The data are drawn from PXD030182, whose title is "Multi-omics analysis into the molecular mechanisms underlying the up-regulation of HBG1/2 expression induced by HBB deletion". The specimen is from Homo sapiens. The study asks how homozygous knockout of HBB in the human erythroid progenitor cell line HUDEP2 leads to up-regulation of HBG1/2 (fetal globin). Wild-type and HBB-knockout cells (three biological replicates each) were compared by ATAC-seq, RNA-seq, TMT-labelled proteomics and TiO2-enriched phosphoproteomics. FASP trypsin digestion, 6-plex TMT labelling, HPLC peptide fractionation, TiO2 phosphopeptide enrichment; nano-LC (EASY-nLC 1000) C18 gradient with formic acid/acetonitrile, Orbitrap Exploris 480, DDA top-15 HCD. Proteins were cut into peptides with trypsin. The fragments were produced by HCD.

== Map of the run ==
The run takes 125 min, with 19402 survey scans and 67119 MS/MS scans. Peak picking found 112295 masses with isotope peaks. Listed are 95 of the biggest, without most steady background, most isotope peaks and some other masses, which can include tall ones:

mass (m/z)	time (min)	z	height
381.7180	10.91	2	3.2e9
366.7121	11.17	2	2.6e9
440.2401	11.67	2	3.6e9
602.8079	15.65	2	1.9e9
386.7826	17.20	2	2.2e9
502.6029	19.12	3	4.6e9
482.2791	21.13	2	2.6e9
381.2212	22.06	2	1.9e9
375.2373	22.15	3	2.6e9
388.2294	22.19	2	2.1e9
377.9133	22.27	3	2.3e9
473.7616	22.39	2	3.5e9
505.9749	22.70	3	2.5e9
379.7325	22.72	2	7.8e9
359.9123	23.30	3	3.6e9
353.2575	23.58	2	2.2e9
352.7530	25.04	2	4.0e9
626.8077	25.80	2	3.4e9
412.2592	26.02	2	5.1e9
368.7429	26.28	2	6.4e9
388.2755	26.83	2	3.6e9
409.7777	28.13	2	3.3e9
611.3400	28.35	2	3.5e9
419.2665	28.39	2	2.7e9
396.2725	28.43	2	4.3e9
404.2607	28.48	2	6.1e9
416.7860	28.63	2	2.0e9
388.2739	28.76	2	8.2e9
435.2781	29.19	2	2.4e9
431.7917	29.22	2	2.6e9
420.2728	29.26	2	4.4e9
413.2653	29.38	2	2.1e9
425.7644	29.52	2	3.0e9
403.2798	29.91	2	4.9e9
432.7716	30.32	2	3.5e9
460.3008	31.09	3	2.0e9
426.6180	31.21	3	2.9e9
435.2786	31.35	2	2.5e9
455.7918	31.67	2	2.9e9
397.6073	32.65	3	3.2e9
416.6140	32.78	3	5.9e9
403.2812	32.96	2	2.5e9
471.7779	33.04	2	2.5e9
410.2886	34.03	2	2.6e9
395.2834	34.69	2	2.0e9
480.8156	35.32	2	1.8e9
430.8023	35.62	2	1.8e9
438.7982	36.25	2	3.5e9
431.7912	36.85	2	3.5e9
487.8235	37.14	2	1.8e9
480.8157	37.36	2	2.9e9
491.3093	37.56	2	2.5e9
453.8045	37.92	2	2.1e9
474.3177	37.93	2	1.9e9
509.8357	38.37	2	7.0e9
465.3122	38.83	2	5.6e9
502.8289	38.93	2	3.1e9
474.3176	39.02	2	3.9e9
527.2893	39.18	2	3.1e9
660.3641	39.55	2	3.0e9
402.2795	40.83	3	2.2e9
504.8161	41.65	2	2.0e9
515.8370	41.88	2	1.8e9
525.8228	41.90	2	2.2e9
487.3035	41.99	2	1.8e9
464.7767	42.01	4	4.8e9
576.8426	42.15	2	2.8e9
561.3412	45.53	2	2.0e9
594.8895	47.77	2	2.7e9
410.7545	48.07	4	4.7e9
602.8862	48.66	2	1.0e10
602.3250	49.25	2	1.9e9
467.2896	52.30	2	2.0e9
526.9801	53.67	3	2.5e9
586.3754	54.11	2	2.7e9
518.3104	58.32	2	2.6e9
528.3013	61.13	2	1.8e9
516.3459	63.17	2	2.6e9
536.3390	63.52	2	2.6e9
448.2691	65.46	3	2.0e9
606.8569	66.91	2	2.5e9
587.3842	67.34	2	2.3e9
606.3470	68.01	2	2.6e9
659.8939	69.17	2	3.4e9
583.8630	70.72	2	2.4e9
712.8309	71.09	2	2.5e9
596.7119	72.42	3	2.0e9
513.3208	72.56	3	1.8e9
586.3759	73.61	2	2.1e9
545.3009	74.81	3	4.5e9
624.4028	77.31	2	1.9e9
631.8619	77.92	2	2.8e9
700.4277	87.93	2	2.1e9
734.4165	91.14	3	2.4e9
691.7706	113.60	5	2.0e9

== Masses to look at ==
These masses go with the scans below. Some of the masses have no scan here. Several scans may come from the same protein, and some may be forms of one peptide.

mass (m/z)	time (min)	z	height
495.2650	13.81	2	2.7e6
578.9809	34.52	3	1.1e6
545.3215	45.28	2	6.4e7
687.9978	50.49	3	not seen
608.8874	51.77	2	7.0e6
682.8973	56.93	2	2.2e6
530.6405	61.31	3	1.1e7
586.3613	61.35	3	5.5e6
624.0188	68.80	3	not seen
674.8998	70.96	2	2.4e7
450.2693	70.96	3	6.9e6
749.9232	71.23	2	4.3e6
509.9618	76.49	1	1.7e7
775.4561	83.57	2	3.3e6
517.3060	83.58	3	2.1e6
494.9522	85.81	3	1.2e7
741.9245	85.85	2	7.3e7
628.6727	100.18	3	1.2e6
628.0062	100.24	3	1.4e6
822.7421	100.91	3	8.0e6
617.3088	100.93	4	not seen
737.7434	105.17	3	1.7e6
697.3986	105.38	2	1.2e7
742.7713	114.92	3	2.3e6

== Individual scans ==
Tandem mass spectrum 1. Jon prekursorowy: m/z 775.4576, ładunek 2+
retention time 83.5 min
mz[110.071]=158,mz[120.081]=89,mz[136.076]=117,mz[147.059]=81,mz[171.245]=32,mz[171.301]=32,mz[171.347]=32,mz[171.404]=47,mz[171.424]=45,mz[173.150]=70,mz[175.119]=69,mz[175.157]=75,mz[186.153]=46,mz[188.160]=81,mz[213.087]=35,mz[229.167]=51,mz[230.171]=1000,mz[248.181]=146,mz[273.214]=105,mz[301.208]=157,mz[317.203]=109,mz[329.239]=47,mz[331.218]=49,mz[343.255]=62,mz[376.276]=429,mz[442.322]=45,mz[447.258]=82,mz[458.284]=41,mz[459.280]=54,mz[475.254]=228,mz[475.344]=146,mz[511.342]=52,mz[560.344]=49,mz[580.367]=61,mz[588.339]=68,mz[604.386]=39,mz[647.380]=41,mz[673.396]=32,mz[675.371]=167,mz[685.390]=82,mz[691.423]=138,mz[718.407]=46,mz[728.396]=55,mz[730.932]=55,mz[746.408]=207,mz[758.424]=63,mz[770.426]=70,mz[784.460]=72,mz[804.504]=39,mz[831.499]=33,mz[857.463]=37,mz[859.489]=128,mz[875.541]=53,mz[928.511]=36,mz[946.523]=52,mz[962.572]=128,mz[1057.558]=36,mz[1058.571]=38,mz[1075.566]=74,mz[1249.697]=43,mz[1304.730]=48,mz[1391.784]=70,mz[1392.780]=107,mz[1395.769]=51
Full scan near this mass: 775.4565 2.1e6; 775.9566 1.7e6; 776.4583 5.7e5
Potential peptides:
  [+229.1629]-AC[+71.0371]LSALSEVK[+229.1629] - strong, 90%
From: Phosphatidylinositol 4-kinase alpha (PI4KA, P42356)
Ions assigned: 230.17 tag ion | 273.21 a1+ | 301.21 b1+ | 376.28 y1+ | 447.26 a2+ | 475.25 b2+ | 475.34 y2+ | 560.34 a3+ | 588.34 b3+ | 604.39 y3+ | 647.38 a4+ | 675.37 b4+ | 691.42 y4+ | 728.40 b5-H2O+ | 746.41 b5+ | 804.50 y5+ | 831.50 a6+ | 859.49 b6+ | 875.54 y6+ | 928.51 b7-H2O+ | 946.52 b7+ | 962.57 y7+ | 1057.56 b8-H2O+ | 1075.57 b8+ | 1249.70 y9+

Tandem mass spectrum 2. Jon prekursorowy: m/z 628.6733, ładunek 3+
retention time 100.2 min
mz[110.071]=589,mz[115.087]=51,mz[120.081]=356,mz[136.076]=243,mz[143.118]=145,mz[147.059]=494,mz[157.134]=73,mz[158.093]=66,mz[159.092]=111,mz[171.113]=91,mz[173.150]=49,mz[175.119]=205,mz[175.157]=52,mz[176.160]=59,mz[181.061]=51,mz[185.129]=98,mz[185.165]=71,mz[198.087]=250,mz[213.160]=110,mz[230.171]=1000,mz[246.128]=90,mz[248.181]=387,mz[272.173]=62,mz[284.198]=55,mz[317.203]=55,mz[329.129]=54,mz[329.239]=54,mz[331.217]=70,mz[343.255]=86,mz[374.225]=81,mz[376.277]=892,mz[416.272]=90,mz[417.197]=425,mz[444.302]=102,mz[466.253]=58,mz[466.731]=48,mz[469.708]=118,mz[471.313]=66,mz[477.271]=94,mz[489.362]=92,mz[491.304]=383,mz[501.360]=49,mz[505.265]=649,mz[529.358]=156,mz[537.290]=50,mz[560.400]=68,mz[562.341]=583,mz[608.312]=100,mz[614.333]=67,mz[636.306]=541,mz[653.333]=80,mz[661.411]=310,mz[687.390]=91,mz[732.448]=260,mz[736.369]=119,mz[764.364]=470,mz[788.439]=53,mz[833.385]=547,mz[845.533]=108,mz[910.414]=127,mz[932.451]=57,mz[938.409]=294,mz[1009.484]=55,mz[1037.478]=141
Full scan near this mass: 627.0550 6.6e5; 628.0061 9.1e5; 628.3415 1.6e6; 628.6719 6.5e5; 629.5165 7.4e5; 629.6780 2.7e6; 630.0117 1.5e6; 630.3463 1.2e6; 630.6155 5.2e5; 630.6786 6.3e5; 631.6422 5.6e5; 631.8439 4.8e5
Potential peptides:
  [+229.1629]-SGMMQC[+71.0371]VIAVADK[+229.1629] via the M+2 peak - strong, 90%
From: Phosphatidylinositol 4-kinase alpha (PI4KA, P42356)
Ions assigned: 230.17 tag ion | 284.20 internal-VIA | 317.20 b1+ | 374.23 b2+ | 376.28 y1+ | 477.27 a3+ | 491.30 y2+ | 505.27 b3+ | 562.34 y3+ | 608.31 a4+ | 636.31 b4+ | 661.41 y4+ | 732.45 y5+ | 736.37 a5+ | 764.36 b5+ | 845.53 y6+ | 910.41 a6+ | 938.41 b6+ | 1009.48 a7+ | 1037.48 b7+

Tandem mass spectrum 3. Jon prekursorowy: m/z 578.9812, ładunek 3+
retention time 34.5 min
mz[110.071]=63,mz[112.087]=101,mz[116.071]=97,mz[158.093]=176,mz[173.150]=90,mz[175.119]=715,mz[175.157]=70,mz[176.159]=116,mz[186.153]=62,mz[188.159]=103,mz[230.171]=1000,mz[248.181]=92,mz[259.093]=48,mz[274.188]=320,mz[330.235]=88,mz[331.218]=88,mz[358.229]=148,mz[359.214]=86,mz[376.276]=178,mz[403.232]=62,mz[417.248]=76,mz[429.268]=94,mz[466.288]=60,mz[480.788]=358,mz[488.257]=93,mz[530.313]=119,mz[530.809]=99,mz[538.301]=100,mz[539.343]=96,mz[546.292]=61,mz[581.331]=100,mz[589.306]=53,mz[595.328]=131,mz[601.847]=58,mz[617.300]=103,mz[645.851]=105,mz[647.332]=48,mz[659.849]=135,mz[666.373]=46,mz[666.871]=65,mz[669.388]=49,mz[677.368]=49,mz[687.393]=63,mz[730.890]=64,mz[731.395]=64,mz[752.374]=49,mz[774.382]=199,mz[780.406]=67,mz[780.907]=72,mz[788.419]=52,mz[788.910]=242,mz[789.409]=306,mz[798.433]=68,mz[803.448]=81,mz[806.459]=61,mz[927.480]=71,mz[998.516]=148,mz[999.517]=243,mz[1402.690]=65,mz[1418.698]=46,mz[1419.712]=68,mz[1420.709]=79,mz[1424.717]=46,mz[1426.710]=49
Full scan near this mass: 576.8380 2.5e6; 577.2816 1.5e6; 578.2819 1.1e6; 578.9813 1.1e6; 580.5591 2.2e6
Potential peptides:
  [TMT6plex]-TK[TMT6plex]ENEEELER - very strong, 99%
From: Phosphatidylinositol 4-kinase alpha (PI4KA, P42356)
Ions assigned: 112.09 Imm-R-NH3 | 158.09 y1-NH3+ | 175.12 y1+ | 230.17 tag ion | 331.22 b1+ | 417.25 y3+ | 466.29 b4++ | 530.81 b5++ | 546.29 y4+ | 595.33 b6++ | 659.85 b7++ | 780.91 b9++

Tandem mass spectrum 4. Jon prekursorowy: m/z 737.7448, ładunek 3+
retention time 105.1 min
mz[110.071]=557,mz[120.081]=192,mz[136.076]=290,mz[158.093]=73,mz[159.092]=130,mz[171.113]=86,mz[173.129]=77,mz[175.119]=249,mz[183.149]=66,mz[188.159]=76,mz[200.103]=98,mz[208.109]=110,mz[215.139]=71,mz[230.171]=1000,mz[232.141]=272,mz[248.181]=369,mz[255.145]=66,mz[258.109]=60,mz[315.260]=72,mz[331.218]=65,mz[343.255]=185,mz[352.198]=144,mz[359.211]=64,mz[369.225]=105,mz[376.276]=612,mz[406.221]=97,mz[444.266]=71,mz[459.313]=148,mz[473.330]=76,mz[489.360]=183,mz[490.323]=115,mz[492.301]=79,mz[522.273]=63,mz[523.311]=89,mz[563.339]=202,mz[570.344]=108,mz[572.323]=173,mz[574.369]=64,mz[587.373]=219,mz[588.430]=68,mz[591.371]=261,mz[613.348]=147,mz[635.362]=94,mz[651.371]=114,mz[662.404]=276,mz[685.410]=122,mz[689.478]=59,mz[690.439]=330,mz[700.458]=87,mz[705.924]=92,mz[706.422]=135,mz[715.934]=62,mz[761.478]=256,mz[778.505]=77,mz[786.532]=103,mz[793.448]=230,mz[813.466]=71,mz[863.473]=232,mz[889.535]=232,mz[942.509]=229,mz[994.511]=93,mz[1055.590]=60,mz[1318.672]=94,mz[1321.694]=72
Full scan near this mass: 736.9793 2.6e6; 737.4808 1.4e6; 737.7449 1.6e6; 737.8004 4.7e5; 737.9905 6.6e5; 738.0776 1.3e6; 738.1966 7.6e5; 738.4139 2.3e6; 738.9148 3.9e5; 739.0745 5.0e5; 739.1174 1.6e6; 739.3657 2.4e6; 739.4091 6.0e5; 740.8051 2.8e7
Potential peptides:
  [TMT6plex]-IFTVAQLEDNSIQM[Oxidation]K[TMT6plex] - very strong, 99%
From: Solute carrier family 12 member 6 (SLC12A6, Q9UHW9)
Ions assigned: 120.08 Imm-F | 230.17 tag ion | 315.26 a1+ | 343.26 b1+ | 376.28 y1+ | 459.31 y2-CH4SO+ | 490.32 b2+ | 523.31 y2+ | 587.37 y3-CH4SO+ | 591.37 b3+ | 651.37 y3+ | 690.44 b4+ | 700.46 y4-CH4SO+ | 761.48 b5+ | 889.54 b6+
Probably mixed in: [TMT6plex]-VDQIQEIVTGNPTVIK[TMT6plex], 3+, precursor 738.10. Ions: 444.27 b2+ | 489.36 y2+ | 572.32 b3+ | 588.43 y3+ | 685.41 b4+ | 689.48 y4+ | 786.53 y5+ | 813.47 b5+ | 942.51 b6+ | 1055.59 b7+

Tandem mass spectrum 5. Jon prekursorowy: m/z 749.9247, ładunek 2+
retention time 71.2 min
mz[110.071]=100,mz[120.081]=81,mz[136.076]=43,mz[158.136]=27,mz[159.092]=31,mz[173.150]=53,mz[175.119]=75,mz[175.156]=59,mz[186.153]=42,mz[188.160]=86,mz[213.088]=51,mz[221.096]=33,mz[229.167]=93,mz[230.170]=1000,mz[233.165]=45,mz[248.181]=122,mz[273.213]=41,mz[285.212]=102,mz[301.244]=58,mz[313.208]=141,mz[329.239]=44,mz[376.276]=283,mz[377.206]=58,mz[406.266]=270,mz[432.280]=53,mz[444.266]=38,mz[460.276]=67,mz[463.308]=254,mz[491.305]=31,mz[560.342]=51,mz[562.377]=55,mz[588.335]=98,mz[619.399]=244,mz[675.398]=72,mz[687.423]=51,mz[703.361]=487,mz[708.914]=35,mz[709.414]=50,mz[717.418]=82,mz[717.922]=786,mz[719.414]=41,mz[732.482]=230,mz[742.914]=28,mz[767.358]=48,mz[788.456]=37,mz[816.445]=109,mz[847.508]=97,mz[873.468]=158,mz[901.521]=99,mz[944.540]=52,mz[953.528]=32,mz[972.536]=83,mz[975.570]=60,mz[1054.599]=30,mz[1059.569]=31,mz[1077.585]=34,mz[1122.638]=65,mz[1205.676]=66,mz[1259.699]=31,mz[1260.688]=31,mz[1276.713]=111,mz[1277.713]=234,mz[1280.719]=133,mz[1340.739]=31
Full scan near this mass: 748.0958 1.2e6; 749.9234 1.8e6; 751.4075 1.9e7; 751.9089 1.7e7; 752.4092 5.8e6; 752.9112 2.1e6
Potential peptides:
  [TMT6plex]-M[Oxidation]FQDIGVSK[TMT6plex] - very strong, 99%
From: Cullin-1 (CUL1, Q13616)
Ions assigned: 120.08 Imm-F | 230.17 tag ion | 376.28 y1+ | 377.21 b1+ | 460.28 b2-CH4SO+ | 463.31 y2+ | 562.38 y3+ | 588.34 b3-CH4SO+ | 619.40 y4+ | 703.36 b4-CH4SO+ | 717.92 parent-CH4SO++ | 732.48 y5+ | 767.36 b4+ | 816.45 b5-CH4SO+ | 847.51 y6+ | 873.47 b6-CH4SO+ | 972.54 b7-CH4SO+ | 975.57 y7+ | 1059.57 b8-CH4SO+ | 1122.64 y8+

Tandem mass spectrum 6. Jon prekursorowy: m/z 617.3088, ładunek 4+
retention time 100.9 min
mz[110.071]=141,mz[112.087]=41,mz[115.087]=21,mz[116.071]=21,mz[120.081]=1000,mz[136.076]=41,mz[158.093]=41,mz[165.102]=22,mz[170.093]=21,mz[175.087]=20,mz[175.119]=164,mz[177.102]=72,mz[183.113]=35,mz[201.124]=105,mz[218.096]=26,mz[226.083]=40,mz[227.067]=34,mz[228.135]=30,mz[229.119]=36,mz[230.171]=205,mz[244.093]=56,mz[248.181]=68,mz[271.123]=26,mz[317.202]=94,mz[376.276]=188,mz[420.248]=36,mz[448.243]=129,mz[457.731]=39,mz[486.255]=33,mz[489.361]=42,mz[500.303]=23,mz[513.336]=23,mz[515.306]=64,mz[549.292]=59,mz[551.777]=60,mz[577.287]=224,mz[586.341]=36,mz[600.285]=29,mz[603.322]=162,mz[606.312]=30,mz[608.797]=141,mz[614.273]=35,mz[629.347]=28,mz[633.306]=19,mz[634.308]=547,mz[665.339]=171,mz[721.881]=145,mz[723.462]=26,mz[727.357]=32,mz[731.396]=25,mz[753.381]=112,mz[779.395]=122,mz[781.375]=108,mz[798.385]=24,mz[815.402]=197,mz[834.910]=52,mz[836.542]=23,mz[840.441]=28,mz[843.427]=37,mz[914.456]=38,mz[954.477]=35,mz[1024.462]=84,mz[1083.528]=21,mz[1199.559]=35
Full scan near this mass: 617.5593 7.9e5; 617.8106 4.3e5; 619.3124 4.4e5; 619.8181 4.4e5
Potential peptides:
  [TMT6plex]-SMEGFQDLLNMRPDQSNVR - very strong, 99%
From: Solute carrier family 12 member 6 (SLC12A6, Q9UHW9)
Ions assigned: 112.09 Imm-R-NH3 | 120.08 Imm-F | 158.09 y1-NH3+ | 175.12 y1+ | 201.12 internal-DL-CO | 228.14 internal-LN | 229.12 internal-DL | 230.17 tag ion | 244.09 internal-QD | 317.20 b1+ | 420.25 a2+ | 448.24 b2+ | 486.26 y8++ | 549.29 a3+ | 551.78 y9++ | 577.29 b3+ | 600.29 y10-NH3++ | 603.32 y5+ | 606.31 a4+ | 608.80 y10++ | 634.31 b4+ | 665.34 y11++ | 721.88 y12++ | 753.38 a5+ | 779.40 y13++ | 781.38 b5+ | 815.40 y7+ | 834.91 y14-NH3++ | 843.43 y14++ | 954.48 y8-NH3+ | 1024.46 b7+ | 1199.56 y10-NH3+

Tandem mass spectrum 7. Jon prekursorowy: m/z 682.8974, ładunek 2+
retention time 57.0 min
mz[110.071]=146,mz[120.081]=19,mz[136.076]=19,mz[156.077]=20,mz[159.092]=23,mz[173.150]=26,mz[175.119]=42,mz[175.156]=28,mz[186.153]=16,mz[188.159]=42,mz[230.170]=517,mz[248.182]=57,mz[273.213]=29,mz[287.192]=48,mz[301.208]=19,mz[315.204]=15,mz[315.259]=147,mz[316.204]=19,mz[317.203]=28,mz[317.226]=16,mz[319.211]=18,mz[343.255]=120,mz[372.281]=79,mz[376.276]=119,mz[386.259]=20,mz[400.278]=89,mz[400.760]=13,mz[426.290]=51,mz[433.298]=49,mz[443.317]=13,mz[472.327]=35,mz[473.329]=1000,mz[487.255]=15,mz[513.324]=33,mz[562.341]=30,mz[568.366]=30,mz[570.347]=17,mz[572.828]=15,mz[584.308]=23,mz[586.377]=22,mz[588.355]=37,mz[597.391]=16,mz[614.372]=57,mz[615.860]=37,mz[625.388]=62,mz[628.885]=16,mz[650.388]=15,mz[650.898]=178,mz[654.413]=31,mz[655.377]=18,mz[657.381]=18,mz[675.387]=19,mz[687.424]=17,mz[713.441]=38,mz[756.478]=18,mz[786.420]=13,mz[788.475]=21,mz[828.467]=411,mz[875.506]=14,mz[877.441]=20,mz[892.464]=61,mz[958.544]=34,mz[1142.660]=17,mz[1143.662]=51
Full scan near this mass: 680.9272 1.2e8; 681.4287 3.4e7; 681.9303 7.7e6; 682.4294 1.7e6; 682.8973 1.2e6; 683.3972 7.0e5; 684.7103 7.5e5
Potential peptides:
  [TMT6plex]-LM[Oxidation]STVDPK[TMT6plex] - very strong, 99%
From: Serine/arginine-rich splicing factor 11 (SRSF11, Q05519)
Ions assigned: 230.17 tag ion | 315.26 a1+ | 343.26 b1+ | 376.28 y1+ | 426.29 b2-CH4SO+ | 473.33 y2+ | 513.32 b3-CH4SO+ | 570.35 y3-H2O+ | 588.36 y3+ | 614.37 b4-CH4SO+ | 650.90 parent-CH4SO++ | 687.42 y4+ | 713.44 b5-CH4SO+ | 788.48 y5+ | 828.47 b6-CH4SO+ | 875.51 y6+ | 892.46 b6+ | 958.54 y7-CH4SO+

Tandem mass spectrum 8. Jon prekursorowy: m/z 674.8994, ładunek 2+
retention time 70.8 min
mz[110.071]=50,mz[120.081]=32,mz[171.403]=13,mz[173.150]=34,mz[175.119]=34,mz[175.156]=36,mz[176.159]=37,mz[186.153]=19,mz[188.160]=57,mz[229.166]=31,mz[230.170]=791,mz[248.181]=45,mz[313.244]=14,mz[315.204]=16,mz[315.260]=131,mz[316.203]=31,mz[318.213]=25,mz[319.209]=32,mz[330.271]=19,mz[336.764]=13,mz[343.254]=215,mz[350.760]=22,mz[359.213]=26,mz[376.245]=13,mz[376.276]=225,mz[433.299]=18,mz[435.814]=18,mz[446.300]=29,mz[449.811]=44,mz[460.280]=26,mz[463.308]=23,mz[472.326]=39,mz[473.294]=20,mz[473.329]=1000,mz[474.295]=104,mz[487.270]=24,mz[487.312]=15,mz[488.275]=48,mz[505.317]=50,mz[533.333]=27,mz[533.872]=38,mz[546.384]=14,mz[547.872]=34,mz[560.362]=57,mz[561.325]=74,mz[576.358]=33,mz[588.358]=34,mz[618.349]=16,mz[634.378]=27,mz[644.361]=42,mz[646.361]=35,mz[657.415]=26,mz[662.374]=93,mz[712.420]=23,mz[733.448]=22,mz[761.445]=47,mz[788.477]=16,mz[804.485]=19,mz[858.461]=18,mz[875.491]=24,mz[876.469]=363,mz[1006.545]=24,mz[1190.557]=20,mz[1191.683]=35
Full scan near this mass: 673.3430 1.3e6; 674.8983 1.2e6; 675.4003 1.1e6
Relative to scan 7, the neutral mass is about 16.00 Da lighter. The peaks in common include scan 7's b1+, y1+, y2+, y3+ and y5+. Moved by the same mass: that scan's b6+ to 876.47.
Potential peptides:
  [TMT6plex]-LMSTVDPK[TMT6plex] - very strong, 99%
From: Serine/arginine-rich splicing factor 11 (SRSF11, Q05519)
Ions assigned: 230.17 tag ion | 315.26 a1+ | 343.25 b1+ | 376.28 y1+ | 446.30 a2+ | 473.33 y2+ | 474.30 b2+ | 533.33 a3+ | 561.33 b3+ | 588.36 y3+ | 634.38 a4+ | 644.36 b4-H2O+ | 662.37 b4+ | 733.45 a5+ | 761.45 b5+ | 788.48 y5+ | 858.46 b6-H2O+ | 876.47 b6+ | 1006.55 y7+

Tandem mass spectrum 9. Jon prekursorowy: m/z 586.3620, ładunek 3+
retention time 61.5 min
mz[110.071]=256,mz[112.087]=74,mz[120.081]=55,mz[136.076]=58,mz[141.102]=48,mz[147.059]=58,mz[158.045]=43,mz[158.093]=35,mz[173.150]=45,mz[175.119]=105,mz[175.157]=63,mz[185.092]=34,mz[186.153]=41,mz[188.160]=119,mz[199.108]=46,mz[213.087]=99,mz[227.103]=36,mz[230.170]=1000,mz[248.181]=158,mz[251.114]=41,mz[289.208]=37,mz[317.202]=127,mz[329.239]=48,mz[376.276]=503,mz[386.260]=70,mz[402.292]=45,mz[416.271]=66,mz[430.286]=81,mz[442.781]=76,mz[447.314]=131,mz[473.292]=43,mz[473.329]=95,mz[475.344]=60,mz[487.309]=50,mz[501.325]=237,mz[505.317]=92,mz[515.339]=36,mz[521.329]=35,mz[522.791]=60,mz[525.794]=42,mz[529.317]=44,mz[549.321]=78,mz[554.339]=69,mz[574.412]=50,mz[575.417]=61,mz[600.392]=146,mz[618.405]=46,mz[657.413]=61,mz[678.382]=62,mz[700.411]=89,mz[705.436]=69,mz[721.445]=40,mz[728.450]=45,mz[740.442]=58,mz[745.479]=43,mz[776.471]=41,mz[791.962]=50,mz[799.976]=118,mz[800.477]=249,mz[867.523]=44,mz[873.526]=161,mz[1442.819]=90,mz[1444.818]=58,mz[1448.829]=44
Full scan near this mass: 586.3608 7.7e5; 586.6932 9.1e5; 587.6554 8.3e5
Potential peptides:
  [TMT6plex]-SLAVQRPASLEK[TMT6plex] - very strong, 99%
From: Phosphatidylinositol 4-kinase alpha (PI4KA, P42356)
Ions assigned: 112.09 Imm-R-NH3 | 230.17 tag ion | 289.21 a1+ | 317.20 b1+ | 376.28 y1+ | 402.29 a2+ | 430.29 b2+ | 442.78 b6++ | 473.33 a3+ | 487.31 y2-H2O+ | 501.33 b3+ | 505.32 y2+ | 600.39 b4+ | 618.41 y3+ | 705.44 y4+ | 728.45 b5+ | 776.47 y5+ | 867.52 b6-NH3+ | 873.53 y6+

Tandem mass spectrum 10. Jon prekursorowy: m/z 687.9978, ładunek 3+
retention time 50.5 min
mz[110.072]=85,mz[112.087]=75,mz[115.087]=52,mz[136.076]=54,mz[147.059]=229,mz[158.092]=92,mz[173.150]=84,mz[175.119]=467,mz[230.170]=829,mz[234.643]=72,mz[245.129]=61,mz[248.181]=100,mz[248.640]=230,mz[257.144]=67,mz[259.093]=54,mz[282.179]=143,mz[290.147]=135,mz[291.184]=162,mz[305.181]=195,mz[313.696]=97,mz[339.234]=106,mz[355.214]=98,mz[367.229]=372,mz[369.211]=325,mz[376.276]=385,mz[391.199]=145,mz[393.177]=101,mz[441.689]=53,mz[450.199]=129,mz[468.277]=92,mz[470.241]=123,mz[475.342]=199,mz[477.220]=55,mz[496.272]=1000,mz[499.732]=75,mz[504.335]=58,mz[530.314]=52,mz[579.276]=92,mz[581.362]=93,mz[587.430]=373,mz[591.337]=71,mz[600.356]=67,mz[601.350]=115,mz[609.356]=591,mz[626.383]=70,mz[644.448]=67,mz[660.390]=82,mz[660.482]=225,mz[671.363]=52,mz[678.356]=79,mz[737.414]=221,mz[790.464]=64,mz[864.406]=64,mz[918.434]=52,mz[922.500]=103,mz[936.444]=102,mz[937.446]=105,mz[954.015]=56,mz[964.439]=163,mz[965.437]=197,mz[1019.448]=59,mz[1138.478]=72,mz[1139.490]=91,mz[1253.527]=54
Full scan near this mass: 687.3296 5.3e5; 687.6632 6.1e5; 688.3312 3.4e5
Potential peptides: none found

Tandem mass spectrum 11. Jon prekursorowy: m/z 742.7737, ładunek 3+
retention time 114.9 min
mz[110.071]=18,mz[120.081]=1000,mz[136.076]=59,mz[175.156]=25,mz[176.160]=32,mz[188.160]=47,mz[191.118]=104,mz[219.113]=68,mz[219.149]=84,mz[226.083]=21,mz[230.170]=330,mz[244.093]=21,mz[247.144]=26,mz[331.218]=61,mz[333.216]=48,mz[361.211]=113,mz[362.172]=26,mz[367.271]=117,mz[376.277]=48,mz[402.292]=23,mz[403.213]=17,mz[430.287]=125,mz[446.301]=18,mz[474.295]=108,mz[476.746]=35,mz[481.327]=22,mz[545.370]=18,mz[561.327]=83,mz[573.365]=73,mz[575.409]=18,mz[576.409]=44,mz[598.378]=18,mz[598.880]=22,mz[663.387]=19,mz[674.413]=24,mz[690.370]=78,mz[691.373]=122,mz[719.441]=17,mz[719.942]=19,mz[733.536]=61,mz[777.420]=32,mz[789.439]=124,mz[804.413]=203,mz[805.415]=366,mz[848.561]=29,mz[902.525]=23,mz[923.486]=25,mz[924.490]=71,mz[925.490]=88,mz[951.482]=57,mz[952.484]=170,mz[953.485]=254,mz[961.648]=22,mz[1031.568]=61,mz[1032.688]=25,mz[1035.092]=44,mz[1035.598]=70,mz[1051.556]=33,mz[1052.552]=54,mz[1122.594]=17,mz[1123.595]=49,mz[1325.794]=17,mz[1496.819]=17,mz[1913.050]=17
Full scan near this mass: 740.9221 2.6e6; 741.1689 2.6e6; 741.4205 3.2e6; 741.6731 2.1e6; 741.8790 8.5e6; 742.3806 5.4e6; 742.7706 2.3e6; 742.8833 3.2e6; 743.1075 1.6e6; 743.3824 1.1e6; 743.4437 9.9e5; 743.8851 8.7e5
Potential peptides:
  [TMT6plex]-MLVTDLEYALDK[TMT6plex]K[TMT6plex] - very strong, 99%
From: Nonsense-mediated mRNA decay factor SMG7 (SMG7, Q92540)
Ions assigned: 136.08 Imm-Y | 230.17 tag ion | 333.22 a1+ | 361.21 b1+ | 367.27 y2++ | 376.28 y1+ | 446.30 a2+ | 474.30 b2+ | 481.33 y4++ | 545.37 a3+ | 573.37 b3+ | 598.38 y6++ | 598.88 y6++ M+1 | 674.41 b4+ | 719.44 y8++ | 719.94 y8++ M+1 | 733.54 y2+ | 789.44 b5+ | 848.56 y3+ | 902.53 b6+ | 961.65 y4+ | 1031.57 b7+ | 1032.69 y5+

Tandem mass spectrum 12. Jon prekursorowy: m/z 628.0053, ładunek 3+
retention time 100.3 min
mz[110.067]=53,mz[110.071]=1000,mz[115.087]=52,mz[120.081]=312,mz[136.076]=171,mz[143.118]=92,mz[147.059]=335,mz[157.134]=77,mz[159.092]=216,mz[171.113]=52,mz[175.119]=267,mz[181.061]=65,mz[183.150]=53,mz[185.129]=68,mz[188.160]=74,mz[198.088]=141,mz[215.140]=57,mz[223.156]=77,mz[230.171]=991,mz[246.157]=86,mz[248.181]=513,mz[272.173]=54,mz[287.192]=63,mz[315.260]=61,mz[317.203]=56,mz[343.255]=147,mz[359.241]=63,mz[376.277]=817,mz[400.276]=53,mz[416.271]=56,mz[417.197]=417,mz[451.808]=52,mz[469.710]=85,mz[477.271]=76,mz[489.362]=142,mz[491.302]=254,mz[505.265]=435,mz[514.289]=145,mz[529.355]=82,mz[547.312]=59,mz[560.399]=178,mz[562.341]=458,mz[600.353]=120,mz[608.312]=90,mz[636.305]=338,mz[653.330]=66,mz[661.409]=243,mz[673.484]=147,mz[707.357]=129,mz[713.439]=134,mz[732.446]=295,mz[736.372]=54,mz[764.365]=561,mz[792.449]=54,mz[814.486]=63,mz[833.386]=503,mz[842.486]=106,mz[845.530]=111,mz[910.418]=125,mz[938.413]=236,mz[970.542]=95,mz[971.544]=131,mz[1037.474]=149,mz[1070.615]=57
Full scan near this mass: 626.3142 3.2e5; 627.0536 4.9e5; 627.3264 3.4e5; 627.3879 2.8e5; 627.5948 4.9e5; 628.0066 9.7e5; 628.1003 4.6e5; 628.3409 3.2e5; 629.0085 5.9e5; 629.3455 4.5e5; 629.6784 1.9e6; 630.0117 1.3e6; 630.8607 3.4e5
Potential peptides:
  [+229.1629]-SGMMQC[+71.0371]VIAVADK[+229.1629] - strong, 90%
From: Phosphatidylinositol 4-kinase alpha (PI4KA, P42356)
Ions assigned: 230.17 tag ion | 246.16 y2++ | 317.20 b1+ | 376.28 y1+ | 477.27 a3+ | 491.30 y2+ | 505.27 b3+ | 562.34 y3+ | 608.31 a4+ | 636.31 b4+ | 661.41 y4+ | 732.45 y5+ | 736.37 a5+ | 764.37 b5+ | 845.53 y6+ | 910.42 a6+ | 938.41 b6+ | 1037.47 b7+
Probably mixed in: [TMT6plex]-LEAGLEQVHLALK[TMT6plex], 3+, precursor 627.05. Ions: 489.36 y2+ | 560.40 y3+ | 600.35 b4+ | 673.48 y4+ | 713.44 b5+ | 842.49 b6+ | 970.54 b7+

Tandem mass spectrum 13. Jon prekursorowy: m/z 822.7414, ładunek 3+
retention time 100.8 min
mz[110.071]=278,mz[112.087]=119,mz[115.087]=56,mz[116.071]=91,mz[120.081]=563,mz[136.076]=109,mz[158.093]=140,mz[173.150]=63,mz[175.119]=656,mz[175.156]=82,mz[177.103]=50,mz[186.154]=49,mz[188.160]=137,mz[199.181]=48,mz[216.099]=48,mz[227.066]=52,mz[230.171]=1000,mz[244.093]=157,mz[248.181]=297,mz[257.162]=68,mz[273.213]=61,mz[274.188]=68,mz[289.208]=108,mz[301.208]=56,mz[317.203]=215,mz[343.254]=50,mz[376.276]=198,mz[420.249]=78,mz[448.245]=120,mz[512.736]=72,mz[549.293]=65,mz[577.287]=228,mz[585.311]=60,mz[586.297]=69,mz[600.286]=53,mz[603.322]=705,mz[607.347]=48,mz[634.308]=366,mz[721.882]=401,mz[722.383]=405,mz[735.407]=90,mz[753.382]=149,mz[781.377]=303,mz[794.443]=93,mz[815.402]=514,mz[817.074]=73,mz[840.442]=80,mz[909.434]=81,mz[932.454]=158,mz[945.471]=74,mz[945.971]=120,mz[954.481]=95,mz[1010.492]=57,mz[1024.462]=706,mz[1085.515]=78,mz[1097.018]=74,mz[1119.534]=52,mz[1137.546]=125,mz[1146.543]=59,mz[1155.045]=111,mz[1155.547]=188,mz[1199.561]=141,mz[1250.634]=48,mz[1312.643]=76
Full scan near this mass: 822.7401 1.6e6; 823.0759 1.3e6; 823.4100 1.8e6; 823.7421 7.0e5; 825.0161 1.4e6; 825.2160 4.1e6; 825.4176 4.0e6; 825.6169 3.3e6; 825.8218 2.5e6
Same neutral mass as scan 6, at another charge and at about the same time. Shared peaks include that scan's b3+, b4+, b5+, b7+, y1+, y5+, y7+ and y12++.
Potential peptides:
  [TMT6plex]-SMEGFQDLLNMRPDQSNVR - very strong, 99%
From: Solute carrier family 12 member 6 (SLC12A6, Q9UHW9)
Ions assigned: 112.09 Imm-R-NH3 | 120.08 Imm-F | 158.09 y1-NH3+ | 175.12 y1+ | 216.10 internal-QS | 230.17 tag ion | 244.09 internal-QD | 257.16 y2-NH3+ | 274.19 y2+ | 289.21 a1+ | 317.20 b1+ | 420.25 a2+ | 448.25 b2+ | 549.29 a3+ | 577.29 b3+ | 585.31 y5-H2O+ | 586.30 y5-NH3+ | 600.29 y10-NH3++ | 603.32 y5+ | 634.31 b4+ | 721.88 y12++ | 722.38 y12++ M+1 | 753.38 a5+ | 781.38 b5+ | 815.40 y7+ | 817.07 parent-NH3+++ | 909.43 b6+ | 932.45 b14++ | 945.47 y16++ | 945.97 y16++ M+1 | 954.48 y8-NH3+ | 1024.46 b7+ | 1085.52 y9-NH3+ | 1097.02 b17++ | 1119.53 b8-H2O+ | 1137.55 b8+ | 1146.54 b18++ | 1199.56 y10-NH3+ | 1250.63 b9+ | 1312.64 y11-NH3+

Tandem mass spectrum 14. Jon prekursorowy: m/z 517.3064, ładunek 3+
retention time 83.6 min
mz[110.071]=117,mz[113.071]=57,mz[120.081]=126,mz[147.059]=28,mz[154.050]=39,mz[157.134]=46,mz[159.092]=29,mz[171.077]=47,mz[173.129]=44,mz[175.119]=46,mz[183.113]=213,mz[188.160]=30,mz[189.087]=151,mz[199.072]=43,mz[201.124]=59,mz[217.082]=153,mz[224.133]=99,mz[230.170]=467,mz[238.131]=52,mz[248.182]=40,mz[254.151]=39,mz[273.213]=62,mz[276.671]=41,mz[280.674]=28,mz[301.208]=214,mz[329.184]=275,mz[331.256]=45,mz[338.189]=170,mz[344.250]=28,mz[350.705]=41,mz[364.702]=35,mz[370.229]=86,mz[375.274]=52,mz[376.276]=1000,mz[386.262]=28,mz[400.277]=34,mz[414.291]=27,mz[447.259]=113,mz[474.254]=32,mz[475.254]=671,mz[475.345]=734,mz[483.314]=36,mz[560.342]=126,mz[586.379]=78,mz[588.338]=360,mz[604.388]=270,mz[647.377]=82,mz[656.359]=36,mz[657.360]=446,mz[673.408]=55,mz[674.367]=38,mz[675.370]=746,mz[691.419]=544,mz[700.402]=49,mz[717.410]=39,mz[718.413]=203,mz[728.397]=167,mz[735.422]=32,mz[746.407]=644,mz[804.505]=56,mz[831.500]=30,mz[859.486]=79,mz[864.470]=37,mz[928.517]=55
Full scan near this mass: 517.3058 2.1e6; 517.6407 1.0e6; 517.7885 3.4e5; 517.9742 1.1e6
Same neutral mass as scan 1, at another charge and at about the same time. The peaks in common include that scan's b4+, b5+, b6+, y1+, y2+, y3+, y4+ and y5+.
Potential peptides:
  [+229.1629]-AC[+71.0371]LSALSEVK[+229.1629] - strong, 90%
From: Phosphatidylinositol 4-kinase alpha (PI4KA, P42356)
Ions assigned: 173.13 internal-LS-CO | 183.11 internal-LS-H2O | 189.09 internal-SE-CO | 199.07 internal-SE-H2O | 201.12 internal-LS | 217.08 internal-SE | 230.17 tag ion | 273.21 a1+ | 301.21 b1+ | 376.28 y1+ | 447.26 a2+ | 475.25 b2+ | 475.35 y2+ | 560.34 a3+ | 586.38 y3-H2O+ | 588.34 b3+ | 604.39 y3+ | 647.38 a4+ | 657.36 b4-H2O+ | 673.41 y4-H2O+ | 675.37 b4+ | 691.42 y4+ | 718.41 a5+ | 728.40 b5-H2O+ | 746.41 b5+ | 804.51 y5+ | 831.50 a6+ | 859.49 b6+ | 928.52 b7-H2O+

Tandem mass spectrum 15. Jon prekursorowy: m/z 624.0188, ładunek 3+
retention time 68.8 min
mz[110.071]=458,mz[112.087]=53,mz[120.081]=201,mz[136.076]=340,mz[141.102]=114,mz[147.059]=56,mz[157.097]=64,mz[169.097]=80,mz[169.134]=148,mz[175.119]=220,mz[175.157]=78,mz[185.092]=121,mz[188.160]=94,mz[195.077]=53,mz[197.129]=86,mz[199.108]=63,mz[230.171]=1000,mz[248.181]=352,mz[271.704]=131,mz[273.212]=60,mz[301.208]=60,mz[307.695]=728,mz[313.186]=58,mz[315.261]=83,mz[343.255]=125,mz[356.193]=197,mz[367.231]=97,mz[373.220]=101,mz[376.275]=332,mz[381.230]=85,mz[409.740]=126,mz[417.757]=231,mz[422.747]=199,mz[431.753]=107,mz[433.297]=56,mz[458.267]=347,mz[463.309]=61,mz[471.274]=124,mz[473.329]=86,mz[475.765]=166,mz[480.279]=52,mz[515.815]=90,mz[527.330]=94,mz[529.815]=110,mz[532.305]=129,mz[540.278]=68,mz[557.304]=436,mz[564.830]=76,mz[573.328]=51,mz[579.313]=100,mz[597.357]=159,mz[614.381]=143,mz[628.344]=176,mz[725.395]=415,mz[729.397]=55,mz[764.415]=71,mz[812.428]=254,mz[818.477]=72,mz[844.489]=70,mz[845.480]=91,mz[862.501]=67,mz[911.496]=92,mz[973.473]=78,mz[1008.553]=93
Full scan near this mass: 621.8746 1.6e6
Potential peptides:
  [TMT6plex]-RIDFTPVSPAPSPTR - very strong, 99%
From: PABIR family member 2 (PABIR2, Q7Z309)
Ions assigned: 112.09 Imm-R-NH3 | 120.08 Imm-F | 141.10 internal-PA-CO | 157.10 internal-SP-CO | 169.10 internal-PA | 169.13 internal-PV-CO | 175.12 y1+ | 185.09 internal-SP | 197.13 internal-PV | 199.11 internal-TP | 230.17 tag ion | 307.70 b3++ | 356.19 y3-NH3+ | 373.22 y3+ | 381.23 b4++ | 422.75 b5-H2O++ | 431.75 b5++ | 471.27 b6-H2O++ | 480.28 b6++ | 529.82 b7++ | 540.28 y5-NH3+ | 557.30 y5+ | 573.33 b8++ | 597.36 b3-NH3+ | 614.38 b3+ | 628.34 y6+ | 725.40 y7+ | 812.43 y8+ | 844.49 b5-H2O+ | 845.48 b5-NH3+ | 862.50 b5+ | 911.50 y9+ | 1008.55 y10+

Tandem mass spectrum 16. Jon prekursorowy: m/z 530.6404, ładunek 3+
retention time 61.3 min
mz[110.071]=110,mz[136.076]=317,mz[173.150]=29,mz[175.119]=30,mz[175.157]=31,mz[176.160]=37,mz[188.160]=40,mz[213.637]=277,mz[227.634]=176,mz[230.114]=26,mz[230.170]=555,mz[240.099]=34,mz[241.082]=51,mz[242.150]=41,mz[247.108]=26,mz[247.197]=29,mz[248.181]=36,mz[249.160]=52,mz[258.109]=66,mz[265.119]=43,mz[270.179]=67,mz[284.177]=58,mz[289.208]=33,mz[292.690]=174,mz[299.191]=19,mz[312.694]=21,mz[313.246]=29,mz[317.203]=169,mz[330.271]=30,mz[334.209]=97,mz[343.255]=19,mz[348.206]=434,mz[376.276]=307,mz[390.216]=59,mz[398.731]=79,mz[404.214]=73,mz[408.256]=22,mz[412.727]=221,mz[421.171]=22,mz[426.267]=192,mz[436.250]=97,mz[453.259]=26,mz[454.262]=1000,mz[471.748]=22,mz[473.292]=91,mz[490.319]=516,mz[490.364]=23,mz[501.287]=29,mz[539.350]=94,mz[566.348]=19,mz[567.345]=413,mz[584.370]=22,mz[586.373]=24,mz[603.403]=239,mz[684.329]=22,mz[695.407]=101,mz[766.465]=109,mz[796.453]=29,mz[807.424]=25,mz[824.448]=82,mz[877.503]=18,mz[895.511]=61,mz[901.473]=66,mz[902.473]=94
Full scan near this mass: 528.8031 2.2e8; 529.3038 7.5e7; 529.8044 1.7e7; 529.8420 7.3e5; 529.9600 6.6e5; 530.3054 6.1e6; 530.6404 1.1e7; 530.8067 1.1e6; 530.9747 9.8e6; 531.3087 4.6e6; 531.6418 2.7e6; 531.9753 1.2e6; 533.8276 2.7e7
Potential peptides:
  [TMT6plex]-SHLQEYLNK[TMT6plex] - very strong, 99%
From: Phosphatidylinositol 4-kinase alpha (PI4KA, P42356)
Ions assigned: 110.07 Imm-H | 136.08 Imm-Y | 227.63 b2++ | 230.11 internal-QE-CO | 230.17 tag ion | 240.10 internal-QE-H2O | 242.15 internal-LQ | 258.11 internal-QE | 284.18 b3++ | 289.21 a1+ | 317.20 b1+ | 348.21 b4++ | 376.28 y1+ | 404.21 b5-NH3++ | 412.73 b5++ | 421.17 internal-QEY | 426.27 a2+ | 436.25 b2-H2O+ | 454.26 b2+ | 473.29 y2-NH3+ | 490.32 y2+ | 539.35 a3+ | 567.35 b3+ | 586.37 y3-NH3+ | 603.40 y3+ | 695.41 b4+ | 766.47 y4+ | 796.45 a5+ | 807.42 b5-NH3+ | 824.45 b5+ | 877.50 y5-H2O+ | 895.51 y5+

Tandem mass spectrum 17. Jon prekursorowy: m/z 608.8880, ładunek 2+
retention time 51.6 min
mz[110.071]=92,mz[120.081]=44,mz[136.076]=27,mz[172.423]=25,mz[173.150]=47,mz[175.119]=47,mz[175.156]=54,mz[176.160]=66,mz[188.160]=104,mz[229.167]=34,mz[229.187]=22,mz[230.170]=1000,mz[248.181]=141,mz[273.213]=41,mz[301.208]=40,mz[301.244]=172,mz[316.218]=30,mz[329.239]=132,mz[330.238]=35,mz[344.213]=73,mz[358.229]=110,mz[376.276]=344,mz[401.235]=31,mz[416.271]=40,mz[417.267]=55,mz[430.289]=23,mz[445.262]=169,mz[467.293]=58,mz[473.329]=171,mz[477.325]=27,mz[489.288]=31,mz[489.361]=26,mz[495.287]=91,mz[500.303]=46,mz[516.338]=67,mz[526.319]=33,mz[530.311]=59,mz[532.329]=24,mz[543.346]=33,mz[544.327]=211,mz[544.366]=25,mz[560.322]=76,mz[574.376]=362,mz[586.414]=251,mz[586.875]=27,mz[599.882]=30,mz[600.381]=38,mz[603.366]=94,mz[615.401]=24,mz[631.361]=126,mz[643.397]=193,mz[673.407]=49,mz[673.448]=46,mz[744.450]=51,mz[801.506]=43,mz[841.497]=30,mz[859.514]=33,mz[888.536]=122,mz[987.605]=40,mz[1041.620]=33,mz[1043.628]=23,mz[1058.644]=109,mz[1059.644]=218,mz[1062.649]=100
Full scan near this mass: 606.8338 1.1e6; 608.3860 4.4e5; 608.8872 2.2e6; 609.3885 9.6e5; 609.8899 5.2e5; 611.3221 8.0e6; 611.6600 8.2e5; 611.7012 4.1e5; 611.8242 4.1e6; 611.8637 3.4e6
Potential peptides:
  [TMT6plex]-VSGGTPIK[TMT6plex] - strong, 85%
  [TMT6plex]-NTVVPTK[TMT6plex] - very weak, 5%
From: Gamma-adducin (ADD3, Q9UEY8)
Ions assigned, taking the likeliest candidate: 230.17 tag ion | 301.24 a1+ | 329.24 b1+ | 376.28 y1+ | 416.27 b2+ | 489.36 y2+ | 530.31 b4+ | 586.41 y3+ | 599.88 parent-H2O++ | 600.38 parent-H2O++ M+1 | 603.37 a5+ | 631.36 b5+ | 801.51 y6+ | 841.50 b7+ | 888.54 y7+

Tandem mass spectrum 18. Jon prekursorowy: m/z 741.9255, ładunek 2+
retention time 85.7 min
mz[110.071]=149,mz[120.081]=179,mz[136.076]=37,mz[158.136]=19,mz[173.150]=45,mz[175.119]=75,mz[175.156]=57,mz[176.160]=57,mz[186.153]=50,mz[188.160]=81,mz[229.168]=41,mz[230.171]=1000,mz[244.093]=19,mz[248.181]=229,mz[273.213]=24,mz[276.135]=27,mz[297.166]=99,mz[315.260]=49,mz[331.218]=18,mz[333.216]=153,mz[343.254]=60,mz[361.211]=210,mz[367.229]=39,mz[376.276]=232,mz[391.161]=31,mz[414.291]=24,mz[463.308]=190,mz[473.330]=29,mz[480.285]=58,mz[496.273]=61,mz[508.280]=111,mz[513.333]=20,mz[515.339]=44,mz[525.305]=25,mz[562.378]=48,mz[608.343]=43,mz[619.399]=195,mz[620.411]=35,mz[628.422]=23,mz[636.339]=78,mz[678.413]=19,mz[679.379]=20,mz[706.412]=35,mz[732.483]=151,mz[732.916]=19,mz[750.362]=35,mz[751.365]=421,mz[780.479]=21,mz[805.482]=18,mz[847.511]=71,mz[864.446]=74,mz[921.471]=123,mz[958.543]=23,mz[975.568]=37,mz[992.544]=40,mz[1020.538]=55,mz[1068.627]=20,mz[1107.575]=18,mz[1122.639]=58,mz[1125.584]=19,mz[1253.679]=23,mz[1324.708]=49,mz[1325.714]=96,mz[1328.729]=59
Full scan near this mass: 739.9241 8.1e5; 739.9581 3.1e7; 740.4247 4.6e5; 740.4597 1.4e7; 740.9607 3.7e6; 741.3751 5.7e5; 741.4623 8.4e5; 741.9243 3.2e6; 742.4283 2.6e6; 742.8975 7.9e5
Against scan 5, the neutral mass is about 16.00 Da lighter. The peaks in common include that scan's y1+, y2+, y3+, y4+, y5+, y6+, y7+ and y8+. Shifted by that mass: that scan's b1+ to 361.21, b4+ to 751.37.
Potential peptides:
  [TMT6plex]-MFQDIGVSK[TMT6plex] - very strong, 99%
From: Cullin-1 (CUL1, Q13616)
Ions assigned: 120.08 Imm-F | 230.17 tag ion | 244.09 internal-QD | 276.14 internal-FQ | 333.22 a1+ | 361.21 b1+ | 376.28 y1+ | 391.16 internal-FQD | 463.31 y2+ | 480.29 a2+ | 508.28 b2+ | 562.38 y3+ | 608.34 a3+ | 619.40 y4+ | 636.34 b3+ | 732.48 y5+ | 732.92 parent-H2O++ | 751.37 b4+ | 847.51 y6+ | 864.45 b5+ | 921.47 b6+ | 958.54 y7-NH3+ | 975.57 y7+ | 992.54 a7+ | 1020.54 b7+ | 1107.58 b8+ | 1122.64 y8+

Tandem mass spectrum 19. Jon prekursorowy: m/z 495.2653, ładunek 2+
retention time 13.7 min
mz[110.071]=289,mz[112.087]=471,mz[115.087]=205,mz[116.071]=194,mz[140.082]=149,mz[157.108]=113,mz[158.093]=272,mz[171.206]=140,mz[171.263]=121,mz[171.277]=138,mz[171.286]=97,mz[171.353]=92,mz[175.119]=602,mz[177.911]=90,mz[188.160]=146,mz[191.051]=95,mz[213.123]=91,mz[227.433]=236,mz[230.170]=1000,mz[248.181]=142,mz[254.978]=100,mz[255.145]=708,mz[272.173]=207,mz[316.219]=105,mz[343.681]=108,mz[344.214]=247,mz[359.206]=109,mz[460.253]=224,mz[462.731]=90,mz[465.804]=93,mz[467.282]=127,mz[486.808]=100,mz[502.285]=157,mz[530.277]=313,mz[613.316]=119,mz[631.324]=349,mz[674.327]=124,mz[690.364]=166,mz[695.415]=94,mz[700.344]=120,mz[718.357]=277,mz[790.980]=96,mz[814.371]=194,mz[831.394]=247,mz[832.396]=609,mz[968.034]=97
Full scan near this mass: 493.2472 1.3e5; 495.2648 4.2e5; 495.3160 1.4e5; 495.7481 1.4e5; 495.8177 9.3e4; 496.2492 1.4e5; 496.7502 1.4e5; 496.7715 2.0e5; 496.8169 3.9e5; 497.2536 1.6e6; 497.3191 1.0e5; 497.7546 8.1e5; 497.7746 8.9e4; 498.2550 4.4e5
Potential peptides:
  [TMT6plex]-NGETSPR - strong, 95%
From: Gamma-adducin (ADD3, Q9UEY8)
Ions assigned: 112.09 Imm-R-NH3 | 157.11 y1-H2O+ | 158.09 y1-NH3+ | 175.12 y1+ | 230.17 tag ion | 255.15 y2-NH3+ | 272.17 y2+ | 316.22 a1+ | 344.21 b1+ | 359.21 y3+ | 460.25 y4+ | 502.29 a3+ | 530.28 b3+ | 613.32 b4-H2O+ | 631.32 b4+ | 690.36 a5+ | 700.34 b5-H2O+ | 718.36 b5+

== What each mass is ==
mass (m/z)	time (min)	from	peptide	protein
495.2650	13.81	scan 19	[TMT6plex]-NGETSPR	ADD3
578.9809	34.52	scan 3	[TMT6plex]-TK[TMT6plex]ENEEELER	PI4KA
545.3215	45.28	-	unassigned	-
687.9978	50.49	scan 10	unassigned	-
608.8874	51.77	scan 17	[TMT6plex]-VSGGTPIK[TMT6plex]	ADD3
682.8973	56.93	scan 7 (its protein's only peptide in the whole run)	[TMT6plex]-LM[Oxidation]STVDPK[TMT6plex]	SRSF11 (rests on one peptide)
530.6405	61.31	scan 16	[TMT6plex]-SHLQEYLNK[TMT6plex]	PI4KA
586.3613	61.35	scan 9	[TMT6plex]-SLAVQRPASLEK[TMT6plex]	PI4KA
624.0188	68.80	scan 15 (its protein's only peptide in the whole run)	[TMT6plex]-RIDFTPVSPAPSPTR	PABIR2 (rests on one peptide)
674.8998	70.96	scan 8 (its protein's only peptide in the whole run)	[TMT6plex]-LMSTVDPK[TMT6plex]	SRSF11 (rests on one peptide)
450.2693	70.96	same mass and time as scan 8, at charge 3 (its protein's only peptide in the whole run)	[TMT6plex]-LMSTVDPK[TMT6plex]	SRSF11 (rests on one peptide)
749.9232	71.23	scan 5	[TMT6plex]-M[Oxidation]FQDIGVSK[TMT6plex]	CUL1
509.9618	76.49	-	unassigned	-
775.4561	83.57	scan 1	[+229.1629]-AC[+71.0371]LSALSEVK[+229.1629]	PI4KA
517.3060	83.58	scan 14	[+229.1629]-AC[+71.0371]LSALSEVK[+229.1629]	PI4KA
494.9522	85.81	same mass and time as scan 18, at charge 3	[TMT6plex]-MFQDIGVSK[TMT6plex]	CUL1
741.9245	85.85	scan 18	[TMT6plex]-MFQDIGVSK[TMT6plex]	CUL1
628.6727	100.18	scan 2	[+229.1629]-SGMMQC[+71.0371]VIAVADK[+229.1629] via the M+2 peak	PI4KA
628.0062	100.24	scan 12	[+229.1629]-SGMMQC[+71.0371]VIAVADK[+229.1629]	PI4KA
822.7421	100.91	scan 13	[TMT6plex]-SMEGFQDLLNMRPDQSNVR	SLC12A6
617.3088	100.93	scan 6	[TMT6plex]-SMEGFQDLLNMRPDQSNVR	SLC12A6
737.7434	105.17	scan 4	[TMT6plex]-IFTVAQLEDNSIQM[Oxidation]K[TMT6plex]	SLC12A6
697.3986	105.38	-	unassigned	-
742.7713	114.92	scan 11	[TMT6plex]-MLVTDLEYALDK[TMT6plex]K[TMT6plex]	SMG7

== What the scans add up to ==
- Scans 1, 2, 3, 9, 12, 14 and 16: 5 peptides of Phosphatidylinositol 4-kinase alpha (PI4KA, P42356). These scans cover residues 41-52, 930-942, 957-966, 1078-1086 and 1760-1769 of its 2102 residues.
- Scans 4, 6 and 13: 2 peptides of Solute carrier family 12 member 6 (SLC12A6, Q9UHW9). These scans cover residues 943-957 and 1064-1082 of its 1150 residues.
- Scans 17 and 19: 2 peptides of Gamma-adducin (ADD3, Q9UEY8). These scans cover residues 457-463 and 477-484 of its 706 residues.